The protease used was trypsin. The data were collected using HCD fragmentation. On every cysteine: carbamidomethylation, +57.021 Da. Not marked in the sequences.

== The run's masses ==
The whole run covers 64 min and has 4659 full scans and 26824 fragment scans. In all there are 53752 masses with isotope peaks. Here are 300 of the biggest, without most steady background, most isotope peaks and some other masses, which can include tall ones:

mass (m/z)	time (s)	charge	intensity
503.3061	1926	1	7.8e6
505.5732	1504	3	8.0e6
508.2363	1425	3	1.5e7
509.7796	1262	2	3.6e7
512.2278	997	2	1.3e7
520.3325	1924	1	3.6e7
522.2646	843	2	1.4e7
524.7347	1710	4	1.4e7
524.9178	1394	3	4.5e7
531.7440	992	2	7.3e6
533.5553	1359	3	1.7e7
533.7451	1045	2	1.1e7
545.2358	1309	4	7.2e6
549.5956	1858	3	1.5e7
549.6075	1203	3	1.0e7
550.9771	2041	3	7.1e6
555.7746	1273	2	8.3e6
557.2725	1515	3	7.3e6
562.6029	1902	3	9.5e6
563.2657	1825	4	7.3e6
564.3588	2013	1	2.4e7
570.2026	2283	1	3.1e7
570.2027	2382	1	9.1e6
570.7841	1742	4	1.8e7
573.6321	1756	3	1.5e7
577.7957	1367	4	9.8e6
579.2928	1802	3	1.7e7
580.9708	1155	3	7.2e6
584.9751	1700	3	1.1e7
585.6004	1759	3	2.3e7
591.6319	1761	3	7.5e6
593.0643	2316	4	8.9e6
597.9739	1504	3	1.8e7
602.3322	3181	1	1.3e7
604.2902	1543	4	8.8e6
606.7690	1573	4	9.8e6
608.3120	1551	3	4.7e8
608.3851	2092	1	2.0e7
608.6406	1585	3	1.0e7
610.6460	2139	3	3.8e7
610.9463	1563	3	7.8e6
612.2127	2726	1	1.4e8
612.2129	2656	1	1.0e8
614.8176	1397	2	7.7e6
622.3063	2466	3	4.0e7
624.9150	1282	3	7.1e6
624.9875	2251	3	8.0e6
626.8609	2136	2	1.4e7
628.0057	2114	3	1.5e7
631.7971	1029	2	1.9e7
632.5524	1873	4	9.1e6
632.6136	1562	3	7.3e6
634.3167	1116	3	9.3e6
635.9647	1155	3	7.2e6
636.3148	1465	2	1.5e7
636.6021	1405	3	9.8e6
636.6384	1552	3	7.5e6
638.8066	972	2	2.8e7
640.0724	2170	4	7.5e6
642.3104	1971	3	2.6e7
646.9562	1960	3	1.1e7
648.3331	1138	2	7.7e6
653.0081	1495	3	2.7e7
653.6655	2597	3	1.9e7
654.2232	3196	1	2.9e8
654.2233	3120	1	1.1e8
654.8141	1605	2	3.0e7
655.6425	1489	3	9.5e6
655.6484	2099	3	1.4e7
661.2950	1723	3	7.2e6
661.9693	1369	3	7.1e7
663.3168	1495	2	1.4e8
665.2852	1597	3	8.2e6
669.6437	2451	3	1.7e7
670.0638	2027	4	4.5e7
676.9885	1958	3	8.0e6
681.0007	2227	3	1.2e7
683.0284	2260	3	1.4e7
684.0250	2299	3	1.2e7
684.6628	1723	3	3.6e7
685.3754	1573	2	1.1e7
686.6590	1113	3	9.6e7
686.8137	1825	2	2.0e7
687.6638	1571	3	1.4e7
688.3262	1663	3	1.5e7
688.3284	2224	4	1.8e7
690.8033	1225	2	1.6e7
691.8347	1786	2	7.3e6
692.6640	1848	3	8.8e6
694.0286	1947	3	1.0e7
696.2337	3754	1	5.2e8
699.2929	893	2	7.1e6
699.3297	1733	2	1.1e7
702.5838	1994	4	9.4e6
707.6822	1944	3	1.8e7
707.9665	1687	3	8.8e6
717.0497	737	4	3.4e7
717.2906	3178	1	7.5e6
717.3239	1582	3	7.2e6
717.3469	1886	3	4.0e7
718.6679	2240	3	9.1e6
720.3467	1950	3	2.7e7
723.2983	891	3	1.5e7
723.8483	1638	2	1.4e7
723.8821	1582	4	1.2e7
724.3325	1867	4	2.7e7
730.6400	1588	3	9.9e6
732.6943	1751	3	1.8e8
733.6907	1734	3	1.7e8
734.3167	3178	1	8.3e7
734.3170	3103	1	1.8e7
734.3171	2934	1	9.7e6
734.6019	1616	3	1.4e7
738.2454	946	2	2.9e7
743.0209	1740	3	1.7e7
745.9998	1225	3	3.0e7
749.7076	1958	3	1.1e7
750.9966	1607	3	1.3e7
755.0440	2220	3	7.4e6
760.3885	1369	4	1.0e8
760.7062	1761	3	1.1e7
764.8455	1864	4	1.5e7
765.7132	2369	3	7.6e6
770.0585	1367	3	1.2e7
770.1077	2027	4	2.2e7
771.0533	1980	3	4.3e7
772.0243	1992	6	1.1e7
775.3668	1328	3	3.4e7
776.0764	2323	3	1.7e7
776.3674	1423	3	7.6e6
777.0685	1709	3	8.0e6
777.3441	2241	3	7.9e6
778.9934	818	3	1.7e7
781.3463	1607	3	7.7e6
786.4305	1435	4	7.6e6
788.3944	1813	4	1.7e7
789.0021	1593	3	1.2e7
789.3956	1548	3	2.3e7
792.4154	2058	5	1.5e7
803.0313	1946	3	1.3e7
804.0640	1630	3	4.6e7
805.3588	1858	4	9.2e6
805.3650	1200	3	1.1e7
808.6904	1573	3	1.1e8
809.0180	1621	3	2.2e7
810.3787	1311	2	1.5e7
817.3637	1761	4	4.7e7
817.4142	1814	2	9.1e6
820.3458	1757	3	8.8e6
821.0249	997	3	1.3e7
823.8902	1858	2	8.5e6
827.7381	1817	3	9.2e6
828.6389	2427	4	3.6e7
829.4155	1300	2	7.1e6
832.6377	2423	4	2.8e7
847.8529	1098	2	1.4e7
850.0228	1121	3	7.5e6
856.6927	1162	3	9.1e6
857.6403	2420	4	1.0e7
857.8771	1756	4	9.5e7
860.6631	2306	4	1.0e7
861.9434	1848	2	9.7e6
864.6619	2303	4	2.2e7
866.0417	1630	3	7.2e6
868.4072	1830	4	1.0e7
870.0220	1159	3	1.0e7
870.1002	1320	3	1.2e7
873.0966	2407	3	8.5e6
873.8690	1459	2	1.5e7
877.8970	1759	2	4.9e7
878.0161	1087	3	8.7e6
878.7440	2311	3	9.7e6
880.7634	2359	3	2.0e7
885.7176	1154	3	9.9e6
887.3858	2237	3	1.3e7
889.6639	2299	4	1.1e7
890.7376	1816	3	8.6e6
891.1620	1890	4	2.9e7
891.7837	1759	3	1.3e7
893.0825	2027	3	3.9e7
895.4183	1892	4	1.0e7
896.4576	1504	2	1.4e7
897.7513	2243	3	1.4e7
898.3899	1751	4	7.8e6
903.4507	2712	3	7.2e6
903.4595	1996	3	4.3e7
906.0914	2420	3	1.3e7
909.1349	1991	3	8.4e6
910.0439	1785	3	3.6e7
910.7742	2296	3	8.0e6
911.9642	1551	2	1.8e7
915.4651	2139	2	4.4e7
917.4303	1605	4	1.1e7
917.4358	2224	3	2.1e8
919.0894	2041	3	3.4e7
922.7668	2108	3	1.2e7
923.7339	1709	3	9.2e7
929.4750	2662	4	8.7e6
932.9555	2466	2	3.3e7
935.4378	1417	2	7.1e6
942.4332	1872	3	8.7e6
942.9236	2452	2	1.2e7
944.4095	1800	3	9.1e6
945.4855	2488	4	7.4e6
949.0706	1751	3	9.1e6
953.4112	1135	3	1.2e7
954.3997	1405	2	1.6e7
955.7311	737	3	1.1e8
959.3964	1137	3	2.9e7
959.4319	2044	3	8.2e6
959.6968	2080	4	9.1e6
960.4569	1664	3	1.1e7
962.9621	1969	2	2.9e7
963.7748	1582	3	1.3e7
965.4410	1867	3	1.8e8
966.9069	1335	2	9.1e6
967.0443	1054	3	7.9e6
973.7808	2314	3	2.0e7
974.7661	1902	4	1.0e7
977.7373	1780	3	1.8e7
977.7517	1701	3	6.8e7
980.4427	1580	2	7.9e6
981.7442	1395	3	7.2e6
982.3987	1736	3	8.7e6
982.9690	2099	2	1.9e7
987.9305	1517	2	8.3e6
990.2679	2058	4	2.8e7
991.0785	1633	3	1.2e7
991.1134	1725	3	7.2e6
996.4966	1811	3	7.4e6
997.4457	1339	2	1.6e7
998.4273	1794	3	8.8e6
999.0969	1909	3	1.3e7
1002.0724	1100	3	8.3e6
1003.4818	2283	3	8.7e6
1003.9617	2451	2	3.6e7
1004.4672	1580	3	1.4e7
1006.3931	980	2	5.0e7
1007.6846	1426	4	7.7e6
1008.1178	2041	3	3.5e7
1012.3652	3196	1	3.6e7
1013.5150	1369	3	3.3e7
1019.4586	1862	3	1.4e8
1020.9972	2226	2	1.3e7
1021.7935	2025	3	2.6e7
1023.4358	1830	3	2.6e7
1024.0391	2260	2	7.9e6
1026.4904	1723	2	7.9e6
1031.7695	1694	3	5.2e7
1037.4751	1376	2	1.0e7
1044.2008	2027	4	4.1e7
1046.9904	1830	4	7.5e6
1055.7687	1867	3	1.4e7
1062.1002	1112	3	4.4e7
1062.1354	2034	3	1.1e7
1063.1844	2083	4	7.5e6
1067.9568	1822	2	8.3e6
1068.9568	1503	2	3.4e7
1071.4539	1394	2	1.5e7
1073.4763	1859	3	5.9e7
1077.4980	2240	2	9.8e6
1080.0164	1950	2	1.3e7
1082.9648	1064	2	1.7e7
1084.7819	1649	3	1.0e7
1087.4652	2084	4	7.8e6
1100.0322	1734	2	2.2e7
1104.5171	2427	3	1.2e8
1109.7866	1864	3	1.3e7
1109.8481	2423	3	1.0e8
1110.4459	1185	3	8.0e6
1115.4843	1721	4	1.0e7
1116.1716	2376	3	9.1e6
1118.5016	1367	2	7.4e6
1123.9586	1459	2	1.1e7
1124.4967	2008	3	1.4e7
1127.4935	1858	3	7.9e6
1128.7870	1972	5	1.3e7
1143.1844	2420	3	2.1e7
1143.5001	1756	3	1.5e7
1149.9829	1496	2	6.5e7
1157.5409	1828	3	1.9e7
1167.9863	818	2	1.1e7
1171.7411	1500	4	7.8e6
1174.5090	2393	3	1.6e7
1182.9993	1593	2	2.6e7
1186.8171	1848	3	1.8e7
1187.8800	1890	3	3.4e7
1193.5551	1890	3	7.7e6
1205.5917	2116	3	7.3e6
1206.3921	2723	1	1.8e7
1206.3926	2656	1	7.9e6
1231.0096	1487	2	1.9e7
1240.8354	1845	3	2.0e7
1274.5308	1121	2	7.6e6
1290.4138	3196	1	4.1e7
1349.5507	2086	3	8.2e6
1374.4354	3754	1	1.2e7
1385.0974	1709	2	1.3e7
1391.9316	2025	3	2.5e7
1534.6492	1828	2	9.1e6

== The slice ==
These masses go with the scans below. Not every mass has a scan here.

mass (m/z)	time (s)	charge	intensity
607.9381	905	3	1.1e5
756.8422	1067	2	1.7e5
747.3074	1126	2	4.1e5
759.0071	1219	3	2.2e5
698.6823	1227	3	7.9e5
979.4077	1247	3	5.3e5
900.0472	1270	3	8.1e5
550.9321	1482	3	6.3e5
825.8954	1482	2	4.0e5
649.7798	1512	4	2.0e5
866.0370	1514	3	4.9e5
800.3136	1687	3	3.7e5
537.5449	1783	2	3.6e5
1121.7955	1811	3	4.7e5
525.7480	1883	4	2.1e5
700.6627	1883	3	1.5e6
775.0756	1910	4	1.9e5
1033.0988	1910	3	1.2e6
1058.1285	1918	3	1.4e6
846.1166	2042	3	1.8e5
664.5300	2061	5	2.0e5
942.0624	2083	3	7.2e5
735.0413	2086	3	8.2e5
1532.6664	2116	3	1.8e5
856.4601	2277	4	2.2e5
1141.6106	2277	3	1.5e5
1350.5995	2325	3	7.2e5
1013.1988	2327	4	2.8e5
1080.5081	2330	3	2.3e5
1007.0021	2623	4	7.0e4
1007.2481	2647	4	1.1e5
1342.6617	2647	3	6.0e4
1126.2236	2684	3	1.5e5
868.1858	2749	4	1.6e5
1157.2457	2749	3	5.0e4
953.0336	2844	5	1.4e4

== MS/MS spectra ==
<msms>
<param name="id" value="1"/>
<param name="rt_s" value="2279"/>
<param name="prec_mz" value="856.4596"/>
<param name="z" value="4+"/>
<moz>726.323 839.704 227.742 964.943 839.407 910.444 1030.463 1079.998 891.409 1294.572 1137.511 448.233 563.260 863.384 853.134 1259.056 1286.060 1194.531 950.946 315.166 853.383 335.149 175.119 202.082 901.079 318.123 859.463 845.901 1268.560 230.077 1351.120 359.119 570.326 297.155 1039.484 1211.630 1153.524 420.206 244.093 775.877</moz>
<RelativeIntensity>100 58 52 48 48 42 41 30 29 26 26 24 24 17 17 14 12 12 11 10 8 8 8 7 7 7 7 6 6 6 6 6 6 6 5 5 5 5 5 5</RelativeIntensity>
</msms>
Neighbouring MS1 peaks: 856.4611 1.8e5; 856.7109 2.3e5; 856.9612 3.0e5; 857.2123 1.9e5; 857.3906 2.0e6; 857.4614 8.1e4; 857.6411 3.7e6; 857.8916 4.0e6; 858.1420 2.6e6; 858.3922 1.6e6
Interpretation: KPPPGSLAVTTVGATAAGSGLPTGSTSSIFAAPGATPK
Confidence: 0.50
Alternatives: another sequence or form 0.50
What each peak is: {"y(6)": 570.326, "y(9)": 859.463}

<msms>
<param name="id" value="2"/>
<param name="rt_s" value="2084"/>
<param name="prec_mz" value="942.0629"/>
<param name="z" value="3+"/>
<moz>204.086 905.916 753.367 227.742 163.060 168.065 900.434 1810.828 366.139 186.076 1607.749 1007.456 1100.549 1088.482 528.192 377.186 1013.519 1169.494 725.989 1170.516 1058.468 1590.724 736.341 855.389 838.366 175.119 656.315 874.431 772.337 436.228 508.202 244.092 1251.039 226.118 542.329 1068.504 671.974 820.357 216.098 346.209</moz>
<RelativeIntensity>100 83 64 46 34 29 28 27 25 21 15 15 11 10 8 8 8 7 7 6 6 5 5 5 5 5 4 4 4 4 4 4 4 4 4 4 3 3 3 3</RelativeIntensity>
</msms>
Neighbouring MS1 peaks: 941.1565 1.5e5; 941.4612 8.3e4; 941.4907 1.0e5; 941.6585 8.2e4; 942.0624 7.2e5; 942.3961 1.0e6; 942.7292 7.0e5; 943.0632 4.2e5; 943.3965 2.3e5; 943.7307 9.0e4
Interpretation: YTN[+1216.4229]ESLFPGYNFR
Confidence: 0.90
What each peak is: {"HexNAc-2H2O": 168.065, "y(1)": 175.119, "HexNAc-H2O": 186.076, "HexNAc": 204.086, "internal TN": 216.098, "internal NE": 244.092, "HexHexNAc": 366.139, "y(6)²⁺": 377.186, "y(3)": 436.228, "b(4)": 508.202, "Hex2HexNAc": 528.192, "y(5)": 656.315, "Y2³⁺": 671.974, "Y3³⁺": 725.989, "y(6)-NH3": 736.341, "y(6)": 753.367, "b(7)-NH3": 838.366, "b(7)": 855.389, "y(7)": 900.434, "Y1²⁺": 905.916, "Y2²⁺": 1007.456, "y(8)": 1013.519, "Y3²⁺": 1088.482, "y(9)": 1100.549, "Y0": 1607.749, "Y1": 1810.828}

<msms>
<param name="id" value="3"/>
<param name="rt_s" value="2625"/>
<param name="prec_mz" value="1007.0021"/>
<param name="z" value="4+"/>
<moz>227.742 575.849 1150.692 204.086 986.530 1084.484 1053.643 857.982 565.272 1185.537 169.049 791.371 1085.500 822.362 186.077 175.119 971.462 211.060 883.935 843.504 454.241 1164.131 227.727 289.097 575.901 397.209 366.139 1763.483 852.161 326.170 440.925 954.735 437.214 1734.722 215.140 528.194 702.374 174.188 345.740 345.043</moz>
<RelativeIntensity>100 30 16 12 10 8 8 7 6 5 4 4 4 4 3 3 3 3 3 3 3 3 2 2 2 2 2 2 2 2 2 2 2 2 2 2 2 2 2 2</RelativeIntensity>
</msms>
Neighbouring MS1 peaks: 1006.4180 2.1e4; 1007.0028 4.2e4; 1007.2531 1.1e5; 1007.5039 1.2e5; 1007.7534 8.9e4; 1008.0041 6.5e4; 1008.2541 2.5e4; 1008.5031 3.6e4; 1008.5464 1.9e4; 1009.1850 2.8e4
Interpretation: EGTPDTGQQAVTPDLALACQPCPPANGQPPLGSLQALVR
Confidence: 0.60
Alternatives: another sequence or form 0.40
What each peak is: {"y(1)": 175.119, "internal PDL": 326.170, "internal PDLA": 397.209, "internal PPANG": 437.214, "internal PPANGQ": 565.272, "y(11)²⁺": 575.849, "y(8)": 843.504, "y(17)²⁺": 857.982, "y(19)²⁺": 986.530, "y(10)": 1053.643, "b(11)": 1084.484, "y(11)": 1150.692, "b(12)": 1185.537}

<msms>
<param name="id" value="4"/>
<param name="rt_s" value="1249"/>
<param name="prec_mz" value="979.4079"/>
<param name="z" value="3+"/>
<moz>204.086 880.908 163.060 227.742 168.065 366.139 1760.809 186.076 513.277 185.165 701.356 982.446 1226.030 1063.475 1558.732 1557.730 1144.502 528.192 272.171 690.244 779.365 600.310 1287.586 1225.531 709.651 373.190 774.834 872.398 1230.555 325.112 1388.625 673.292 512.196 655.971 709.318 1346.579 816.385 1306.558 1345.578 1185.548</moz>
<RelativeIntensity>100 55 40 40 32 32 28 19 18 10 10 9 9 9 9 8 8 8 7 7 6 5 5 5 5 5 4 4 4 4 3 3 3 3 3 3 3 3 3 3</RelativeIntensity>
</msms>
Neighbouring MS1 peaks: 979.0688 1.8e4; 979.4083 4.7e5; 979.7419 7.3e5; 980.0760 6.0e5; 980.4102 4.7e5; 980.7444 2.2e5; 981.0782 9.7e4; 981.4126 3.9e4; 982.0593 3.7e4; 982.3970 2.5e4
Interpretation: VICTGPNDTSPGSPR plus an N-glycan near 1378 Da; its composition is open
Confidence: 0.90
What each peak is: {"HexNAc-2H2O": 168.065, "a(2)": 185.165, "HexNAc-H2O": 186.076, "HexNAc": 204.086, "y(2)": 272.171, "HexHexNAc": 366.139, "b(3)": 373.190, "y(5)": 513.277, "Hex2HexNAc": 528.192, "y(6)": 600.310, "y(13)²⁺": 673.292, "y(7)": 701.356, "Y3³⁺": 709.318, "Y3³⁺ M+1": 709.651, "Y0²⁺": 779.365, "y(8)": 816.385, "Y1²⁺": 880.908, "Y2²⁺": 982.446, "Y3²⁺": 1063.475, "Y4²⁺": 1144.502, "y(12)": 1185.548, "Y5²⁺": 1225.531, "Y5²⁺ M+1": 1226.030, "y(13)": 1345.578, "y(13) M+1": 1346.579, "Y0": 1557.730, "Y0 M+1": 1558.732, "Y1": 1760.809}

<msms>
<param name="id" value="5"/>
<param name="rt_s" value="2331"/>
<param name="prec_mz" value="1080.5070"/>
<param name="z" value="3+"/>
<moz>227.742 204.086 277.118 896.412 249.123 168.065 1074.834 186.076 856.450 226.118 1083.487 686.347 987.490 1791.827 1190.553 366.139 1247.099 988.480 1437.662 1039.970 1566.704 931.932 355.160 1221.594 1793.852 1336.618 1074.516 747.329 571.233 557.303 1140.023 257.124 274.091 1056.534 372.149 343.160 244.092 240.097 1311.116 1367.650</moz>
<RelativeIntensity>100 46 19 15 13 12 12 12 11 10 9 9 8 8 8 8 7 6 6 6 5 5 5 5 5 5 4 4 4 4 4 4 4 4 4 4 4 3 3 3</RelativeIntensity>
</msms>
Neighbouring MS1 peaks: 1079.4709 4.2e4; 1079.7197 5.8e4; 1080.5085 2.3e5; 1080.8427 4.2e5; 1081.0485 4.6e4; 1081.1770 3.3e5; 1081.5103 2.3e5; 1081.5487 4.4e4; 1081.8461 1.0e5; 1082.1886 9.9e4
Interpretation: FEVDQQLTLSSEAPQETDSFMGIESSHVK
Confidence: 0.99
What each peak is: {"internal PQ": 226.118, "internal DQ": 244.092, "a(2)": 249.123, "internal QQ": 257.124, "b(2)": 277.118, "internal VDQ": 343.160, "internal PQE": 355.160, "internal DQQ": 372.149, "y(5)": 557.303, "internal PQETD": 571.233, "y(6)": 686.347, "b(6)": 747.329, "y(8)": 856.450, "y(16)²⁺": 896.412, "y(17)²⁺": 931.932, "y(9)": 987.490, "y(19)²⁺": 1039.970, "b(9)-H2O": 1056.534, "p-NH3³⁺": 1074.834, "y(20)²⁺": 1083.487, "y(21)²⁺": 1140.023, "y(22)²⁺": 1190.553, "y(11)": 1221.594, "y(23)²⁺": 1247.099, "y(24)²⁺": 1311.116, "y(12)": 1336.618, "y(13)": 1437.662, "y(14)": 1566.704, "y(16)": 1791.827}

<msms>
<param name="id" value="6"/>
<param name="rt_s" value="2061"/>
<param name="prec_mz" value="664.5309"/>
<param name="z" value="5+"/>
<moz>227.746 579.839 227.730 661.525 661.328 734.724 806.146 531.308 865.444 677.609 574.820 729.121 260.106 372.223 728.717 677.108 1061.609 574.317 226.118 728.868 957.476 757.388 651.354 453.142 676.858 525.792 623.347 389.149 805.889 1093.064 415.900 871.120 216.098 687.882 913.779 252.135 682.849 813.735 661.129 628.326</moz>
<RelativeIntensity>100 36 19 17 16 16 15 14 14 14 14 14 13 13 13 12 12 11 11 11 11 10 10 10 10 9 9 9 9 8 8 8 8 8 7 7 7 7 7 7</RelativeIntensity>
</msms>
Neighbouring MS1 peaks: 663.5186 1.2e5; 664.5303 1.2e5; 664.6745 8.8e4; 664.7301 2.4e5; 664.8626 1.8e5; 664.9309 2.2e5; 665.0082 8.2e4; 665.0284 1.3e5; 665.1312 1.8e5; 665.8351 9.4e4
Interpretation: VCEYVGTLEHTHFSDGLSQPPLTIHQPQK
Confidence: 0.60
Alternatives: another sequence or form 0.40
What each peak is: {"b(2)": 260.106, "y(3)": 372.223, "b(3)": 389.149, "internal CEY": 453.142, "y(9)²⁺": 531.308, "y(10)²⁺": 579.839, "p-NH3⁵⁺": 661.129, "p-NH3⁵⁺ M+1": 661.328, "p-NH3⁵⁺ M+2": 661.525, "y(23)³⁺": 871.120, "y(9)": 1061.609}

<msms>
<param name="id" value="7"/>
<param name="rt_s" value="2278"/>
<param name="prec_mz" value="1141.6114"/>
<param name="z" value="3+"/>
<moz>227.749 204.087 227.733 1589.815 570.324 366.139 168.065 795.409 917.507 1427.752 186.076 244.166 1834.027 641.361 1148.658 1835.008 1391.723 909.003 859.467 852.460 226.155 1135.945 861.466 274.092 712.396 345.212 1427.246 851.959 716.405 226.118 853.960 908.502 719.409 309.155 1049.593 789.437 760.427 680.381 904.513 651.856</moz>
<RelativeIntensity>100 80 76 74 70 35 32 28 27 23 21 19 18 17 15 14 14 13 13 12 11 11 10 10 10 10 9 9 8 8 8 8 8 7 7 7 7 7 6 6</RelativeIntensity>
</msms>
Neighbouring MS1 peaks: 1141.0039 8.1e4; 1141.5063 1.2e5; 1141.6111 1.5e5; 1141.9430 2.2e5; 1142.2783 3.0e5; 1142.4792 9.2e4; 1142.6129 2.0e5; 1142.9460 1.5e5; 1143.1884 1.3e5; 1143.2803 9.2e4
Interpretation: KPPPGSLAVTTVGATAAGSGLPTGSTSSIFAAPGATPK
Confidence: 0.90
What each peak is: {"internal APG": 226.118, "b(2)": 226.155, "y(2)": 244.166, "y(3)": 345.212, "y(6)": 570.324, "y(7)": 641.361, "b(15)-H2O²⁺": 680.381, "y(8)": 712.396, "b(17)²⁺": 760.427, "y(17)²⁺": 795.409, "y(18)²⁺": 851.959, "b(20)-NH3²⁺": 852.460, "y(9)": 859.467, "b(21)-H2O²⁺": 908.502, "b(21)-NH3²⁺": 909.003, "b(21)²⁺": 917.507, "b(11)": 1049.593, "p-NH3³⁺": 1135.945, "b(12)": 1148.658, "y(15)": 1391.723, "b(32)²⁺": 1427.246, "b(32)²⁺ M+1": 1427.752, "y(17)": 1589.815}

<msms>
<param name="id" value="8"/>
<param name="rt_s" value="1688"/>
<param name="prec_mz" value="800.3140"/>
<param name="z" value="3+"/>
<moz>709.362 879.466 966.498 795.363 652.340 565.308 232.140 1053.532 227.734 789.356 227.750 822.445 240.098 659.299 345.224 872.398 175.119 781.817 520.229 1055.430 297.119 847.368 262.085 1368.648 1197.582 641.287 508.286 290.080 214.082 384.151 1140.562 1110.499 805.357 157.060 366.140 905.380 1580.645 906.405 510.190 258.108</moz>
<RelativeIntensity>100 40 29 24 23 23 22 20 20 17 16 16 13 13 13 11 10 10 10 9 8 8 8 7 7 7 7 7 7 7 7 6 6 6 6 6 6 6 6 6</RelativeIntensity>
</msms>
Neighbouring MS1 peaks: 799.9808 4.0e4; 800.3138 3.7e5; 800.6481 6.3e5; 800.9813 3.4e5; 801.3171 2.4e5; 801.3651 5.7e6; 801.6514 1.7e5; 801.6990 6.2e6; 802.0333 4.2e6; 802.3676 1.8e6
Interpretation: CEDGQCICHEGFTGLDCGQR
Confidence: 0.90
What each peak is: {"y(1)": 175.119, "a(2)": 262.085, "b(2)": 290.080, "y(4)": 520.229, "y(7)": 805.357, "y(15)²⁺": 905.380, "y(8)": 906.405, "y(18)²⁺": 1055.430, "y(10)": 1110.499}

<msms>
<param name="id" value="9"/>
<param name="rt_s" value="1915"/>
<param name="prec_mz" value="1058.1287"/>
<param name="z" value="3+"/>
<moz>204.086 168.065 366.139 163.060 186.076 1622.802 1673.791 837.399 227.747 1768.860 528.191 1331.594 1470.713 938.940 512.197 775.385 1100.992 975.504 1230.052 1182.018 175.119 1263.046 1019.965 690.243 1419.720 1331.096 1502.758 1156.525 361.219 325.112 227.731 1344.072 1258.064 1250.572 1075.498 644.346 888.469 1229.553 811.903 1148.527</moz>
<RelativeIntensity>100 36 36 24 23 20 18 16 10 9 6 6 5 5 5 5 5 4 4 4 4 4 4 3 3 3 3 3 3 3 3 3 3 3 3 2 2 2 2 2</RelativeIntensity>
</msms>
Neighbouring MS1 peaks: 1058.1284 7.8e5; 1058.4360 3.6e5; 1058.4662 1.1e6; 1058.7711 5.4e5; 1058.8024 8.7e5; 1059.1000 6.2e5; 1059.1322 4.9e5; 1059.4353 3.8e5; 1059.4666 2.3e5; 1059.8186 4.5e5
Interpretation: unassigned

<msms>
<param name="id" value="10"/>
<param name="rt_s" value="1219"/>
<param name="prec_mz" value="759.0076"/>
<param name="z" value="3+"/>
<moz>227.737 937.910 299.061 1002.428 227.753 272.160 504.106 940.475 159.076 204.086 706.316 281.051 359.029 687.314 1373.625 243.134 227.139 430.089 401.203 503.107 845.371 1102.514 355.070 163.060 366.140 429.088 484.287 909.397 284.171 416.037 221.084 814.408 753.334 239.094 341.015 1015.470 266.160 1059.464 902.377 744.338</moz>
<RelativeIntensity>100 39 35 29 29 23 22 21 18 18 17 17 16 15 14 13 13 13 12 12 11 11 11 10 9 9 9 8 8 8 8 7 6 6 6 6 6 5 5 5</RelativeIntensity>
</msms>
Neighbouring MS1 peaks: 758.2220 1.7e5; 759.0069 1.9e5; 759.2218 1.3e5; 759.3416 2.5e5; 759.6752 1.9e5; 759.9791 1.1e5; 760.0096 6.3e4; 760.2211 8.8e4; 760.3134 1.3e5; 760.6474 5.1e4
Interpretation: SALEGQDSNPSSSNSSQDSLHK
Confidence: 0.98
What each peak is: {"b(2)": 159.076, "y(2)-H2O": 266.160, "b(3)": 272.160, "y(2)": 284.171, "b(4)": 401.203, "y(4)": 484.287, "y(13)²⁺": 687.314, "y(20)³⁺": 706.316, "y(14)²⁺": 744.338, "p-NH3³⁺": 753.334, "y(7)": 814.408, "y(16)²⁺": 845.371, "b(9)": 902.377, "y(17)²⁺": 909.397, "y(18)²⁺": 937.910, "y(19)²⁺": 1002.428, "y(9)": 1015.470, "y(10)": 1102.514, "y(13)": 1373.625}

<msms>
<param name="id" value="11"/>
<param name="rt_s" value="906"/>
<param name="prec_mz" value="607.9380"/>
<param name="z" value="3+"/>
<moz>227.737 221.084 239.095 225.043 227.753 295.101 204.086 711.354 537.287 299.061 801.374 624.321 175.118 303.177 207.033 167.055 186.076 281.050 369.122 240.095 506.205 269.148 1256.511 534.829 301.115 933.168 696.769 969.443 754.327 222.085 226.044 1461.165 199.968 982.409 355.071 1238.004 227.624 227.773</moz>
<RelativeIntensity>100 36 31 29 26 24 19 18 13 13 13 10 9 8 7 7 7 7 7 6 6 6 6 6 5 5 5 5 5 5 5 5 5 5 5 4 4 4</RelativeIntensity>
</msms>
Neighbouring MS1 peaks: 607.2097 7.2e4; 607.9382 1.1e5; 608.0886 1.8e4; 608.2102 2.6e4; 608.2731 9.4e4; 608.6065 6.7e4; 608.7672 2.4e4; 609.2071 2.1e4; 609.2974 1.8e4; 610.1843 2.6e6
Interpretation: VSEHSSPEEESSPHQR
Confidence: 0.90
What each peak is: {"y(1)": 175.118, "y(4)²⁺": 269.148, "y(2)": 303.177, "y(4)": 537.287, "y(5)": 624.321, "y(6)": 711.354, "y(8)": 969.443, "b(9)": 982.409}

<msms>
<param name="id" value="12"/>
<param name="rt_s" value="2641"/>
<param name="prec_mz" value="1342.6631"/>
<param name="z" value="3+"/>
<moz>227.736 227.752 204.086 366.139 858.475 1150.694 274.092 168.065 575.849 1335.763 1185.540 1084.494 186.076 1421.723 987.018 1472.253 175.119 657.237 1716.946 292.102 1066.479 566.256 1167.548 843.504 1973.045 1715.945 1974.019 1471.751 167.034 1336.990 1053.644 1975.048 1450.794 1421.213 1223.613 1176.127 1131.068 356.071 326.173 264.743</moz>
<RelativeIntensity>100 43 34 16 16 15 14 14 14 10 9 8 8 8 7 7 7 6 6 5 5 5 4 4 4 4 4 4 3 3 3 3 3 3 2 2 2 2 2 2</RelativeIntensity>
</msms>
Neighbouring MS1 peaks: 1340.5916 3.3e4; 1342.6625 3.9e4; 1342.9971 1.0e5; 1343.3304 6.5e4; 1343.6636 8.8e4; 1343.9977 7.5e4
Interpretation: EGTPDTGQQAVTPDLALACQPCPPAN[+0.9840]GQPPLGSLQALVR
Confidence: 0.90
What each peak is: {"y(1)": 175.119, "internal PDL": 326.173, "internal PPAN[+0.9840]GQ": 566.256, "y(11)²⁺": 575.849, "y(8)": 843.504, "y(17)²⁺": 858.475, "y(19)²⁺": 987.018, "y(10)": 1053.644, "b(11)-H2O": 1066.479, "b(11)": 1084.494, "y(21)²⁺": 1131.068, "y(11)": 1150.694, "b(12)": 1185.540, "y(13)": 1335.763, "p-NH3³⁺": 1336.990, "y(27)²⁺": 1421.213, "y(27)²⁺ M+1": 1421.723, "y(14)": 1450.794, "y(28)²⁺": 1471.751, "y(28)²⁺ M+1": 1472.253, "y(17)": 1715.945, "y(17) M+1": 1716.946, "y(19)": 1973.045}

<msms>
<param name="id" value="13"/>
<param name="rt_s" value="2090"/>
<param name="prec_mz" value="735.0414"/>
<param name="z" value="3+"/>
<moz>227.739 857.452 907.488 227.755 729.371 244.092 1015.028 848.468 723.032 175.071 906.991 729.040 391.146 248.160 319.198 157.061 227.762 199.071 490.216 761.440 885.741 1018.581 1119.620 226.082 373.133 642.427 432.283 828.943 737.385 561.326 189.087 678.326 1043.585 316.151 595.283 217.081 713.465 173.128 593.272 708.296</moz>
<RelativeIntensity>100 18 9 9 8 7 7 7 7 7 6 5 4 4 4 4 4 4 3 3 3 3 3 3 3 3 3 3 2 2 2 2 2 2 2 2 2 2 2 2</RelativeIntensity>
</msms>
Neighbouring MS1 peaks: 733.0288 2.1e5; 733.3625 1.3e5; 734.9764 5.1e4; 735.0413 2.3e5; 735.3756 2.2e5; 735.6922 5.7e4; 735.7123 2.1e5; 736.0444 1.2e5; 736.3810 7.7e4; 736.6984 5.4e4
Interpretation: SSSEVGALSHETGLSSLEIATK
Confidence: 0.99
What each peak is: {"b(2)-H2O": 157.061, "b(2)": 175.071, "internal SE-CO": 189.087, "internal SE-H2O": 199.071, "internal SE": 217.081, "b(3)-H2O": 244.092, "y(2)": 248.160, "internal SEV": 316.151, "y(3)": 319.198, "b(4)-H2O": 373.133, "b(4)": 391.146, "y(4)": 432.283, "b(5)": 490.216, "y(5)": 561.326, "b(12)²⁺": 593.272, "b(14)²⁺": 678.326, "p-H2O³⁺": 729.040, "p-NH3³⁺": 729.371, "y(7)": 761.440, "y(16)²⁺": 828.943, "y(8)": 848.468, "y(17)²⁺": 857.452, "y(18)²⁺": 906.991, "y(18)²⁺ M+1": 907.488, "y(20)²⁺": 1015.028, "y(10)": 1018.581, "y(11)": 1119.620}

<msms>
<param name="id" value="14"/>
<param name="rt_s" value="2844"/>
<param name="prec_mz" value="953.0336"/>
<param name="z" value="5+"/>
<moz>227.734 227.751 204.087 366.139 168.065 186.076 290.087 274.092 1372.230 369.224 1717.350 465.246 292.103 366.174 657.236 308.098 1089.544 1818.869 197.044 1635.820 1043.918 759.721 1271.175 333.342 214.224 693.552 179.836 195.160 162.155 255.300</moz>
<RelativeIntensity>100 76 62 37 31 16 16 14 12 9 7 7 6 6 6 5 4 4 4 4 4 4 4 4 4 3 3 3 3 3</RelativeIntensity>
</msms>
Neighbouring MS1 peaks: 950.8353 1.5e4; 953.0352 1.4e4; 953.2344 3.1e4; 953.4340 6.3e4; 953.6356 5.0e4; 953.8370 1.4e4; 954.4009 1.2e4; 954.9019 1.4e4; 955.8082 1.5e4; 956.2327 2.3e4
Interpretation: unassigned

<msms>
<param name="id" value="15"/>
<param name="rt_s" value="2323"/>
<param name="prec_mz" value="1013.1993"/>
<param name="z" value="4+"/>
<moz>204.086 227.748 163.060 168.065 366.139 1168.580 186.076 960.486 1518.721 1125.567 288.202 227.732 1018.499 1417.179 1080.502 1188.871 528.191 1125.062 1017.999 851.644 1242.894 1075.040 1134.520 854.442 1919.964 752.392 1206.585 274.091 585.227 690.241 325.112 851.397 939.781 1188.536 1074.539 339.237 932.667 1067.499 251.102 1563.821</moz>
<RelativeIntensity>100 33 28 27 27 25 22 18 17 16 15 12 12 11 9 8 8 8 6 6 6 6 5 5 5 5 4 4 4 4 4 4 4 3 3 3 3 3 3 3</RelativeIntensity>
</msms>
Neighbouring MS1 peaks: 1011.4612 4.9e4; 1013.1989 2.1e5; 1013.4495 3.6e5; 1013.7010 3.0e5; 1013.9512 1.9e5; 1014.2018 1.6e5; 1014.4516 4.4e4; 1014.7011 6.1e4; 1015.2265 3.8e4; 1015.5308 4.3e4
Interpretation: YSGN[+1216.4229]YTIDPDGSGPLKPFVVYCDIR
Confidence: 0.90
What each peak is: {"HexNAc-2H2O": 168.065, "HexNAc-H2O": 186.076, "HexNAc": 204.086, "b(2)": 251.102, "y(2)": 288.202, "internal PLK": 339.237, "HexHexNAc": 366.139, "Hex2HexNAc": 528.191, "b(5)": 585.227, "y(15)²⁺": 854.442, "y(17)²⁺": 960.486, "y(18)²⁺": 1017.999, "y(18)²⁺ M+1": 1018.499, "y(19)²⁺": 1074.539, "y(19)²⁺ M+1": 1075.040, "Y2³⁺": 1080.502, "y(20)²⁺": 1125.062, "y(20)²⁺ M+1": 1125.567, "Y3³⁺": 1134.520, "y(9)": 1168.580, "Y4³⁺": 1188.536, "Y4³⁺ M+1": 1188.871, "y(21)²⁺": 1206.585, "Y0²⁺": 1417.179, "Y1²⁺": 1518.721, "y(13)": 1563.821, "y(17)": 1919.964}

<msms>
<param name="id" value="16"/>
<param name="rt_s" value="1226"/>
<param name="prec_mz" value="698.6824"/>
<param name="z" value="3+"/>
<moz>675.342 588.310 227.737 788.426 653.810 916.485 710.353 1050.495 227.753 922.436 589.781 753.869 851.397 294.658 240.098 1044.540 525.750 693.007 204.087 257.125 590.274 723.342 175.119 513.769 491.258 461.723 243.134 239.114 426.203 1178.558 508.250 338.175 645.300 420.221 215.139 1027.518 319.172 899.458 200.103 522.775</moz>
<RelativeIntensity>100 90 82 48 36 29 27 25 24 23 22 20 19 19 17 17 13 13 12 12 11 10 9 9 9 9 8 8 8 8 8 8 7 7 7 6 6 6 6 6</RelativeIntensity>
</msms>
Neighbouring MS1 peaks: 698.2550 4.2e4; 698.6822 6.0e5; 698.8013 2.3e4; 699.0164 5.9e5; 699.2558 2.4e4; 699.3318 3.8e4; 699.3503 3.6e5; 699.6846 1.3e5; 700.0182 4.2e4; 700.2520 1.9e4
Interpretation: LEQHSQQAQQQLSPATSGR
Confidence: 0.99
What each peak is: {"y(1)": 175.119, "internal QA": 200.103, "a(2)": 215.139, "b(2)": 243.134, "internal QQ": 257.125, "y(6)²⁺": 294.658, "y(3)": 319.172, "y(7)²⁺": 338.175, "y(4)": 420.221, "b(7)²⁺": 426.203, "b(8)²⁺": 461.723, "y(5)": 491.258, "b(4)": 508.250, "y(10)-H2O²⁺": 513.769, "y(10)²⁺": 522.775, "b(9)²⁺": 525.750, "y(6)": 588.310, "b(10)²⁺": 589.781, "b(11)-NH3²⁺": 645.300, "b(11)²⁺": 653.810, "y(7)": 675.342, "p-NH3³⁺": 693.007, "b(12)²⁺": 710.353, "b(6)": 723.342, "b(13)²⁺": 753.869, "y(8)": 788.426, "b(7)": 851.397, "y(9)-NH3": 899.458, "y(9)": 916.485, "b(8)": 922.436, "y(10)-NH3": 1027.518, "y(10)": 1044.540, "b(9)": 1050.495, "b(10)": 1178.558}

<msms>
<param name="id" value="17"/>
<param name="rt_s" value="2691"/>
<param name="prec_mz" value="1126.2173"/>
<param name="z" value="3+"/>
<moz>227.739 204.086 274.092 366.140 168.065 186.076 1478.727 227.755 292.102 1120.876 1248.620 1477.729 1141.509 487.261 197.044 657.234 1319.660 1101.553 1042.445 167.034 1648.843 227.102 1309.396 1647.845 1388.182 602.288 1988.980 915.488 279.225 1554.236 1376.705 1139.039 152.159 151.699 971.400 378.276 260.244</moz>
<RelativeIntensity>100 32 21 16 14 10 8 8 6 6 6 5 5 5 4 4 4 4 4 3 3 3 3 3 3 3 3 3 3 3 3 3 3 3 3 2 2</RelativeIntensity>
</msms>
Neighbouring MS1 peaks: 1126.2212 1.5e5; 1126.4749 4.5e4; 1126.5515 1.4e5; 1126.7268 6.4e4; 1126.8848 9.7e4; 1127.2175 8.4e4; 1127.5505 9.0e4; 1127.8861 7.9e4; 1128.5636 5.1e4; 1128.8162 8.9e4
Interpretation: VSETSSHQDAVTICTLGIGTAFGESILDNTPR
Confidence: 0.90
What each peak is: {"y(4)": 487.261, "y(5)": 602.288, "y(8)": 915.488, "b(9)": 971.400, "b(10)": 1042.445, "y(10)": 1101.553, "b(11)": 1141.509, "y(11)": 1248.620, "y(12)": 1319.660, "b(27)²⁺": 1388.182, "y(14)": 1477.729, "y(14) M+1": 1478.727, "y(16)": 1647.845, "y(16) M+1": 1648.843}

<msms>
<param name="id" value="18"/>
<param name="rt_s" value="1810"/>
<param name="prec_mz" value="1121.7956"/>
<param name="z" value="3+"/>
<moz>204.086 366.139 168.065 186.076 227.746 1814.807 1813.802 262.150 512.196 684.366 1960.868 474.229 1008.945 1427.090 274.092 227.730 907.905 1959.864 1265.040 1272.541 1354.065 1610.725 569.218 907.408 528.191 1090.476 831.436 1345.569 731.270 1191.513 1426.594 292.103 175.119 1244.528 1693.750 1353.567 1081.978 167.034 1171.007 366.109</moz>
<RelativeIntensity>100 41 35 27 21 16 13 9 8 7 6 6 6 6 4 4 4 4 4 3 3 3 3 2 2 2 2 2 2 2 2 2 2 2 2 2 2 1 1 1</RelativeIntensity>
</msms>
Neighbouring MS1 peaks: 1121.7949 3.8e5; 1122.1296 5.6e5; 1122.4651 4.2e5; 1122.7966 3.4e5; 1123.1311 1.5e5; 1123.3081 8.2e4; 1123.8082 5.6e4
Interpretation: FENQTCFPLPDSR, glycosylated (about 1753 Da of glycan, composition uncertain)
Confidence: 0.90
What each peak is: {"HexNAc-2H2O": 168.065, "y(1)": 175.119, "HexNAc-H2O": 186.076, "HexNAc": 204.086, "y(2)": 262.150, "HexHexNAc": 366.139, "y(4)": 474.229, "HexHexNAcFuc": 512.196, "Hex2HexNAc": 528.191, "y(6)": 684.366, "y(7)": 831.436, "Y1²⁺": 907.408, "Y1²⁺ M+1": 907.905, "Y2²⁺": 1008.945, "Y2+Fuc²⁺": 1081.978, "Y4²⁺": 1171.007, "Y0": 1610.725, "Y1": 1813.802, "Y1 M+1": 1814.807, "Y1+Fuc": 1959.864, "Y1+Fuc M+1": 1960.868}

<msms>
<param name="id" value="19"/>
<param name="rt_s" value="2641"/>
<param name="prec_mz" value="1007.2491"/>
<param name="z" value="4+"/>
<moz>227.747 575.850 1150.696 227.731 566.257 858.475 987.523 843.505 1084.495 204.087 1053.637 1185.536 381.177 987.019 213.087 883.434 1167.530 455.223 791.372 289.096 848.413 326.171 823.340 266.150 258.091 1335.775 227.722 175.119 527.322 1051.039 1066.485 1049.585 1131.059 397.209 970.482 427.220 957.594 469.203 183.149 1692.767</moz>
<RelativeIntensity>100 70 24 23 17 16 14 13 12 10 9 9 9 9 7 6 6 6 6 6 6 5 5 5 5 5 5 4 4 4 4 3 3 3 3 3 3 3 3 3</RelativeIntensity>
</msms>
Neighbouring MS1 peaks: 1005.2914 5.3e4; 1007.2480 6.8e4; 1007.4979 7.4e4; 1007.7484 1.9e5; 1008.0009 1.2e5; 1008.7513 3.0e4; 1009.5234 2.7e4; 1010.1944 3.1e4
The same neutral mass as scan 12, in a different charge state and at about the same time. The peaks in common include scan 12's y(8), y(10), y(11), y(11)²⁺, y(13), y(17)²⁺, y(19)²⁺ and y(21)²⁺.
Interpretation: EGTPDTGQQAVTPDLALACQPCPPAN[+0.9840]GQPPLGSLQALVR
Confidence: 0.85
Alternatives: another sequence or form 0.15
What each peak is: {"y(1)": 175.119, "internal PD": 213.087, "internal PC": 258.091, "internal PPA": 266.150, "internal CQ": 289.096, "internal PDL": 326.171, "internal PPAN[+0.9840]": 381.177, "internal PDLA": 397.209, "internal TPDL": 427.220, "internal PAN[+0.9840]GQ": 469.203, "y(10)²⁺": 527.322, "internal PPAN[+0.9840]GQ": 566.257, "y(11)²⁺": 575.850, "y(8)": 843.505, "y(17)²⁺": 858.475, "y(19)²⁺": 987.019, "y(19)²⁺ M+1": 987.523, "y(20)²⁺": 1051.039, "y(10)": 1053.637, "b(11)-H2O": 1066.485, "b(11)": 1084.495, "y(21)²⁺": 1131.059, "y(11)": 1150.696, "b(12)-H2O": 1167.530, "b(12)": 1185.536, "y(13)": 1335.775}

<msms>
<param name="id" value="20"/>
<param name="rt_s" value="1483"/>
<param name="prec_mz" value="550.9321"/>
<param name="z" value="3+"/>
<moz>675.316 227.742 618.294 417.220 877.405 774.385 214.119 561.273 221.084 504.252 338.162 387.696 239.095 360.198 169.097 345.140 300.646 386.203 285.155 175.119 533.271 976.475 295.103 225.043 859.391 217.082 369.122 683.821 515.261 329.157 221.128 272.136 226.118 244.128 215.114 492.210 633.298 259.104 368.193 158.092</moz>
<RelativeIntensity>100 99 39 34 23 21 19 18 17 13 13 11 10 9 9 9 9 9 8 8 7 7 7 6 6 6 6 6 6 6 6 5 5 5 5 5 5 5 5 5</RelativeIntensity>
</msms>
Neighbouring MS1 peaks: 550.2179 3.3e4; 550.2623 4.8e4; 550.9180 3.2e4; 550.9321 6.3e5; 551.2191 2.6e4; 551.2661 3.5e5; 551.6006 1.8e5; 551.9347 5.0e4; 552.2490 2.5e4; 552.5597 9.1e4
Interpretation: AAAATFSEQVGGGSGGAGR
Confidence: 0.99
What each peak is: {"y(1)-NH3": 158.092, "y(1)": 175.119, "b(3)": 214.119, "y(2)-NH3": 215.114, "internal SE": 217.082, "internal AAT-H2O": 226.118, "internal AAT": 244.128, "internal GGGS": 259.104, "y(7)-H2O²⁺": 272.136, "b(4)": 285.155, "y(8)-H2O²⁺": 300.646, "y(9)-H2O²⁺": 329.157, "y(9)²⁺": 338.162, "internal SEQ": 345.140, "y(4)": 360.198, "b(5)-H2O": 368.193, "b(5)": 386.203, "y(10)²⁺": 387.696, "y(5)": 417.220, "internal FSEQ": 492.210, "y(6)": 504.252, "b(6)-H2O": 515.261, "b(6)": 533.271, "y(7)": 561.273, "y(8)": 618.294, "y(14)²⁺": 633.298, "y(9)": 675.316, "y(15)²⁺": 683.821, "y(10)": 774.385, "b(9)-H2O": 859.391, "b(9)": 877.405, "b(10)": 976.475}

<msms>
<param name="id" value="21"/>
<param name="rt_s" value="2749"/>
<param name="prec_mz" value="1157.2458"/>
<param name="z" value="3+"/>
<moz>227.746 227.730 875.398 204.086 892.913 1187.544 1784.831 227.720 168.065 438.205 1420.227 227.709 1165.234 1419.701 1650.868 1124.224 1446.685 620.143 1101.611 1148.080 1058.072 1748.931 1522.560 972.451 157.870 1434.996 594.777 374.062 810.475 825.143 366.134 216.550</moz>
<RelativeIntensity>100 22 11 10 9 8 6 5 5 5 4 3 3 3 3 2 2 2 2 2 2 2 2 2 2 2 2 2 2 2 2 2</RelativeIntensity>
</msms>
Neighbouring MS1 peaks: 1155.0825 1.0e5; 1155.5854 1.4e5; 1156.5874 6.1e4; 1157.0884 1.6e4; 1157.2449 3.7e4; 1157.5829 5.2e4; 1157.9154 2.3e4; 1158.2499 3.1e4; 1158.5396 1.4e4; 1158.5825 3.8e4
Interpretation: SVAGALSQTLAAVATSVSAPGPSSATPSQPPATCSSR
Confidence: 0.60
Alternatives: another sequence or form 0.40
What each peak is: {"y(8)²⁺": 438.205, "y(8)": 875.398, "y(18)²⁺": 892.913, "y(11)": 1187.544, "y(14)": 1446.685, "y(18)": 1784.831}

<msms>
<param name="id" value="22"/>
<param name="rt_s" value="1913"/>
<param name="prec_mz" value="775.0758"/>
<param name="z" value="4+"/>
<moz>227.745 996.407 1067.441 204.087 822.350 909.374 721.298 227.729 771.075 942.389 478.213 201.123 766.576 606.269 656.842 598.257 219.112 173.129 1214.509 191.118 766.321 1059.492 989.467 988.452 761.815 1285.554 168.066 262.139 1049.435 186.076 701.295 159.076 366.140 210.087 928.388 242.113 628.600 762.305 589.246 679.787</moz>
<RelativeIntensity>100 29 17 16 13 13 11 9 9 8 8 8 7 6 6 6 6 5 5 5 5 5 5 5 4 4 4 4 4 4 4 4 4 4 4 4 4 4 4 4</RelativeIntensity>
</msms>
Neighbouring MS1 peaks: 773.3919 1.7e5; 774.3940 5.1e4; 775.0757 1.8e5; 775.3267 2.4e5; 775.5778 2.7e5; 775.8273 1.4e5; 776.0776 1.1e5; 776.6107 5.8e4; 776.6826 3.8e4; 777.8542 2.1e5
Interpretation: LSESGFHMVACSSTGTCAFASSTDQSEDK
Confidence: 0.90
What each peak is: {"internal TG": 159.076, "a(2)": 173.129, "internal AF-CO": 191.118, "b(2)": 201.123, "internal AF": 219.112, "y(2)": 262.139, "y(4)": 478.213, "y(5)-NH3": 589.246, "y(5)": 606.269, "y(6)": 721.298, "y(7)": 822.350, "y(8)": 909.374, "b(18)²⁺": 942.389, "b(9)": 988.452, "y(9)": 996.407, "y(10)-H2O": 1049.435, "b(10)": 1059.492, "y(10)": 1067.441, "y(11)": 1214.509, "y(12)": 1285.554}

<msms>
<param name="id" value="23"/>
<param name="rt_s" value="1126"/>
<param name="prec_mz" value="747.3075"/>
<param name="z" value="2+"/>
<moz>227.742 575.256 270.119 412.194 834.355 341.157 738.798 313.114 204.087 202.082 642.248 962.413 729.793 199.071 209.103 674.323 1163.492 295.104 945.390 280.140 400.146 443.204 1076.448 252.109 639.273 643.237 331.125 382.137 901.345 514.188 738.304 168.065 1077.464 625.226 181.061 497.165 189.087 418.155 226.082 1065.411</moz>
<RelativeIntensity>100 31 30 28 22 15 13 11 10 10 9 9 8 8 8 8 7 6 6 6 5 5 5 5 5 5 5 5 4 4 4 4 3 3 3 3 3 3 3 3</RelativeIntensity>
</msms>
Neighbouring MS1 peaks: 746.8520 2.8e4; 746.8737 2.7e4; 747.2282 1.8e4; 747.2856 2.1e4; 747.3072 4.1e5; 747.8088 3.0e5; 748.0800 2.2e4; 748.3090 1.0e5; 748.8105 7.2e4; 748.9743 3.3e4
Interpretation: ESNSNQCVYAAHN
Confidence: 0.99
What each peak is: {"a(2)": 189.087, "b(2)-H2O": 199.071, "internal SN": 202.082, "internal AH": 209.103, "y(2)-H2O": 252.109, "y(2)": 270.119, "internal AAH": 280.140, "b(3)-H2O": 313.114, "b(3)": 331.125, "y(3)": 341.157, "b(4)-H2O": 400.146, "y(4)": 412.194, "b(4)": 418.155, "internal YAAH": 443.204, "b(5)-H2O": 514.188, "y(5)": 575.256, "y(11)²⁺": 639.273, "b(6)-H2O": 642.248, "b(6)-NH3": 643.237, "y(6)": 674.323, "p-H2O²⁺": 738.304, "p-NH3²⁺": 738.798, "y(7)": 834.355, "b(8)-H2O": 901.345, "y(8)-NH3": 945.390, "y(8)": 962.413, "y(9)": 1076.448, "y(10)": 1163.492}

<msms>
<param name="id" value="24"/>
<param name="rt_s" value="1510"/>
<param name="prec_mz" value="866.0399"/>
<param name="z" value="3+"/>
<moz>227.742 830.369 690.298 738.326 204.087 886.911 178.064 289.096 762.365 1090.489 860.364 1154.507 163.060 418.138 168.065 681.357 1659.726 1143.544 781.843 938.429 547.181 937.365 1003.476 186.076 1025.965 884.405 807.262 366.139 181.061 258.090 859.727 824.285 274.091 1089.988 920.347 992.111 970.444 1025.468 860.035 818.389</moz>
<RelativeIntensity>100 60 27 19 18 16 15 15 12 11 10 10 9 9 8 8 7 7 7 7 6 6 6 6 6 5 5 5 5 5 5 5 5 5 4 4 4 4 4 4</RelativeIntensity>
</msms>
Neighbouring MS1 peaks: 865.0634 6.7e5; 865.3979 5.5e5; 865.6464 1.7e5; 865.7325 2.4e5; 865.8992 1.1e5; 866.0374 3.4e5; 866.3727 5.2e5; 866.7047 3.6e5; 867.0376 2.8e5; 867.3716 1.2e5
Interpretation: CQEENYLPSPCQSGQKPCGSGGR
Confidence: 0.99
What each peak is: {"internal PC": 258.090, "b(2)": 289.096, "b(3)": 418.138, "b(4)": 547.181, "y(7)": 690.298, "y(14)²⁺": 738.326, "y(15)²⁺": 781.843, "b(6)-NH3": 807.262, "y(8)": 818.389, "b(6)": 824.285, "y(16)²⁺": 830.369, "p-H2O³⁺": 860.035, "p-NH3³⁺": 860.364, "y(17)²⁺": 886.911, "b(7)-NH3": 920.347, "b(7)": 937.365, "y(10)": 1003.476, "y(19)²⁺": 1025.468, "y(19)²⁺ M+1": 1025.965, "y(20)²⁺": 1089.988, "y(20)²⁺ M+1": 1090.489, "y(21)²⁺": 1154.507, "y(16)": 1659.726}

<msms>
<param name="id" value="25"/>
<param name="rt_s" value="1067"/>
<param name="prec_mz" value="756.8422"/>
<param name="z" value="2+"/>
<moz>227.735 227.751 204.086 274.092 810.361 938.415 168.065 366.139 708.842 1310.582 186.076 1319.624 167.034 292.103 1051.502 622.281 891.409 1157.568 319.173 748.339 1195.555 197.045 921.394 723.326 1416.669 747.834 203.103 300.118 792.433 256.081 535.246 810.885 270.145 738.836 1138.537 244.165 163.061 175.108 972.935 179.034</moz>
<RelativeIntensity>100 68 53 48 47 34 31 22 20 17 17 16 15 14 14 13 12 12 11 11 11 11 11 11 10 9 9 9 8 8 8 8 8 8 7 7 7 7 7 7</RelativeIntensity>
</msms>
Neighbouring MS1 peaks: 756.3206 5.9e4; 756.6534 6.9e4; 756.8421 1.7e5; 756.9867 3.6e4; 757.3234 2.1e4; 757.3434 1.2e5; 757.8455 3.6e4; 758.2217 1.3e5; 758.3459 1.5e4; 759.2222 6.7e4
Interpretation: TTDGSLQSTSSEGSR
Confidence: 0.99
What each peak is: {"a(2)": 175.108, "b(2)": 203.103, "b(3)-H2O": 300.118, "y(3)": 319.173, "y(5)": 535.246, "y(6)": 622.281, "y(7)": 723.326, "p-H2O²⁺": 747.834, "p-H2O²⁺ M+1": 748.339, "y(8)": 810.361, "b(9)": 891.409, "y(9)-NH3": 921.394, "y(9)": 938.415, "y(10)": 1051.502, "y(11)": 1138.537, "y(12)": 1195.555, "y(13)": 1310.582}

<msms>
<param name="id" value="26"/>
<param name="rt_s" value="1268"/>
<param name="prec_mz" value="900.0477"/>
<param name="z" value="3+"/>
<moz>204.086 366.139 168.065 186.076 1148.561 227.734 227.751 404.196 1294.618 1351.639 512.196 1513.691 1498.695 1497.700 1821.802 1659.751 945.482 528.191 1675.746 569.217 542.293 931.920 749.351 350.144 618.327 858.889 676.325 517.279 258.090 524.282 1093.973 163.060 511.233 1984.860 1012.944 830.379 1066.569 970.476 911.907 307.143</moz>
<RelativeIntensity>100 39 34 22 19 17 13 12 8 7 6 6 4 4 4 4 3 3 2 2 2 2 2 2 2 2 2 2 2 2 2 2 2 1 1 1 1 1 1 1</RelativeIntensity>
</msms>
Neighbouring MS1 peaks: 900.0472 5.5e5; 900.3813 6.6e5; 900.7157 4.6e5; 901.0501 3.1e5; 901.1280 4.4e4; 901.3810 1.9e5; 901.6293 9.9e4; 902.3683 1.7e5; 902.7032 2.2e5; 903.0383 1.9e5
Interpretation: GGNVTLPCK with an N-glycan of about 1753 Da, composition not settled
Confidence: 0.90
What each peak is: {"HexNAc-2H2O": 168.065, "HexNAc-H2O": 186.076, "HexNAc": 204.086, "internal PC": 258.090, "y(2)": 307.143, "HexHexNAc": 366.139, "y(3)": 404.196, "HexHexNAcFuc": 512.196, "y(4)": 517.279, "b(6)-H2O": 524.282, "Hex2HexNAc": 528.191, "b(6)": 542.293, "y(5)": 618.327, "Y2²⁺": 676.325, "Y2+Fuc²⁺": 749.351, "Y0": 945.482, "Y1": 1148.561, "Y1+Fuc": 1294.618, "Y2": 1351.639, "Y2+Fuc": 1497.700, "Y2+Fuc M+1": 1498.695, "Y3": 1513.691, "Y4": 1675.746}

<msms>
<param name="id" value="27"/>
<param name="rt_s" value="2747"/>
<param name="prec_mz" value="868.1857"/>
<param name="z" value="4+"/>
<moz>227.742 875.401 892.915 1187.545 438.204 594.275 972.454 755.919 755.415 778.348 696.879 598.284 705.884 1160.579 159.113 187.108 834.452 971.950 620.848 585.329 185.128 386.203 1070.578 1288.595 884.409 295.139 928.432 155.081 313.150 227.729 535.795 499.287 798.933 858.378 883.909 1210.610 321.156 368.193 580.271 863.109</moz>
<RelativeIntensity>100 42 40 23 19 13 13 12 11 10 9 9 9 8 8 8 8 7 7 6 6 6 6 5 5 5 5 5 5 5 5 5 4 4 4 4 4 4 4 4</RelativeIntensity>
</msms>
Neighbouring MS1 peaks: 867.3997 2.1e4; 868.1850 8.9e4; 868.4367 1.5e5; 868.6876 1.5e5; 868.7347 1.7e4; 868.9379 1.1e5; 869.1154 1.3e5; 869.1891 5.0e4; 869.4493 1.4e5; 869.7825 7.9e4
Interpretation: SVAGALSQTLAAVATSVSAPGPSSATPSQPPATCSSR
Confidence: 0.90
What each peak is: {"internal PG": 155.081, "a(2)": 159.113, "internal AL": 185.128, "b(2)": 187.108, "internal PSQ-H2O": 295.139, "internal PSQ": 313.150, "b(5)-H2O": 368.193, "b(5)": 386.203, "y(8)²⁺": 438.204, "b(6)": 499.287, "y(11)²⁺": 594.275, "y(7)": 778.348, "y(8)-NH3": 858.378, "y(8)": 875.401, "y(18)-H2O²⁺": 883.909, "y(18)-NH3²⁺": 884.409, "y(18)²⁺": 892.915, "y(19)²⁺": 928.432, "y(20)²⁺": 971.950, "y(20)²⁺ M+1": 972.454, "b(12)": 1070.578, "y(11)": 1187.545, "y(12)": 1288.595}

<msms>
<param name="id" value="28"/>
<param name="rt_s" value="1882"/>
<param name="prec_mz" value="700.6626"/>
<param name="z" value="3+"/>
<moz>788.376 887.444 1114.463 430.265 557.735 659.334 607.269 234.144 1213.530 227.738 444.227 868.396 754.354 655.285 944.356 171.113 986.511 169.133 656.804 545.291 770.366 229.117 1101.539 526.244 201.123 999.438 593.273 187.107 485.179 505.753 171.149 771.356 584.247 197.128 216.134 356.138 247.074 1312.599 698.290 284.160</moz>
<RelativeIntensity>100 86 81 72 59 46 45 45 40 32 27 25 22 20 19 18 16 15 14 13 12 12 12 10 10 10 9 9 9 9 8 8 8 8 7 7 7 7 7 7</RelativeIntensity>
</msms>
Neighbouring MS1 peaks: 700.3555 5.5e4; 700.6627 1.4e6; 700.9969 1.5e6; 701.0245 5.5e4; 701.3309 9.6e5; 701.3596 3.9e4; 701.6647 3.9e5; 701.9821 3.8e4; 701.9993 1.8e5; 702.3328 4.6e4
Interpretation: AVSMHEVNMDVVENDPVSK
Confidence: 0.99
What each peak is: {"internal PV-CO": 169.133, "b(2)": 171.113, "internal VS": 187.107, "internal PV": 197.128, "internal EV-CO": 201.123, "y(2)-H2O": 216.134, "internal EV": 229.117, "y(2)": 234.144, "internal MD": 247.074, "internal PVS": 284.160, "internal SMH": 356.138, "y(4)": 430.265, "y(8)²⁺": 444.227, "internal SMHE": 485.179, "b(5)": 526.244, "y(5)": 545.291, "b(10)²⁺": 557.735, "b(11)²⁺": 607.269, "b(6)": 655.285, "b(12)²⁺": 656.804, "y(6)": 659.334, "b(7)": 754.354, "y(7)-H2O": 770.366, "y(7)-NH3": 771.356, "y(7)": 788.376, "b(8)": 868.396, "y(8)": 887.444, "y(9)": 986.511, "b(9)": 999.438, "y(10)": 1101.539, "b(10)": 1114.463, "b(11)": 1213.530, "b(12)": 1312.599}

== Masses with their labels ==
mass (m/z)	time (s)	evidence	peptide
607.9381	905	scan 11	VSEHSSPEEESSPHQR
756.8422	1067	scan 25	TTDGSLQSTSSEGSR
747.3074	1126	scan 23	ESNSNQCVYAAHN
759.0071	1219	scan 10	SALEGQDSNPSSSNSSQDSLHK
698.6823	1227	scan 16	LEQHSQQAQQQLSPATSGR
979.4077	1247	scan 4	VICTGPNDTSPGSPR carrying about 1378 Da of N-glycan of unsettled composition
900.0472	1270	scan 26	GGNVTLPCK carrying about 1753 Da of N-glycan of unsettled composition
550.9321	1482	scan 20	AAAATFSEQVGGGSGGAGR
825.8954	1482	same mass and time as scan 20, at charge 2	AAAATFSEQVGGGSGGAGR
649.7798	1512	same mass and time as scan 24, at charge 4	CQEENYLPSPCQSGQKPCGSGGR
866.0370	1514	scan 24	CQEENYLPSPCQSGQKPCGSGGR
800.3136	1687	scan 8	CEDGQCICHEGFTGLDCGQR
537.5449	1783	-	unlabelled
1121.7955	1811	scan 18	FENQTCFPLPDSR with an N-glycan of about 1753 Da, composition not settled
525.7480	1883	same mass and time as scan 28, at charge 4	AVSMHEVNMDVVENDPVSK
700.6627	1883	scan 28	AVSMHEVNMDVVENDPVSK
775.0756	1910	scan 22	LSESGFHMVACSSTGTCAFASSTDQSEDK
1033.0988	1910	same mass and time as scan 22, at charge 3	LSESGFHMVACSSTGTCAFASSTDQSEDK
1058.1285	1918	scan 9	unlabelled
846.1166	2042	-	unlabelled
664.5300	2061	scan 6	VCEYVGTLEHTHFSDGLSQPPLTIHQPQK (uncertain)
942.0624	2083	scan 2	YTN[+1216.4229]ESLFPGYNFR
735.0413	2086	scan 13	SSSEVGALSHETGLSSLEIATK
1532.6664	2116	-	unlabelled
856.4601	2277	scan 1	KPPPGSLAVTTVGATAAGSGLPTGSTSSIFAAPGATPK (only a guess)
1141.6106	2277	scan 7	KPPPGSLAVTTVGATAAGSGLPTGSTSSIFAAPGATPK
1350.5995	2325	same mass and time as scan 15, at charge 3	YSGN[+1216.4229]YTIDPDGSGPLKPFVVYCDIR
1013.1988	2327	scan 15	YSGN[+1216.4229]YTIDPDGSGPLKPFVVYCDIR
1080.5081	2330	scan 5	FEVDQQLTLSSEAPQETDSFMGIESSHVK
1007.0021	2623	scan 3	EGTPDTGQQAVTPDLALACQPCPPANGQPPLGSLQALVR (uncertain)
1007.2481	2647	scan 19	EGTPDTGQQAVTPDLALACQPCPPAN[+0.9840]GQPPLGSLQALVR
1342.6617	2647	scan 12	EGTPDTGQQAVTPDLALACQPCPPAN[+0.9840]GQPPLGSLQALVR
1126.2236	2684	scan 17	VSETSSHQDAVTICTLGIGTAFGESILDNTPR
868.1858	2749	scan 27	SVAGALSQTLAAVATSVSAPGPSSATPSQPPATCSSR
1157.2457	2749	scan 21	SVAGALSQTLAAVATSVSAPGPSSATPSQPPATCSSR (uncertain)
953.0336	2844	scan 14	unlabelled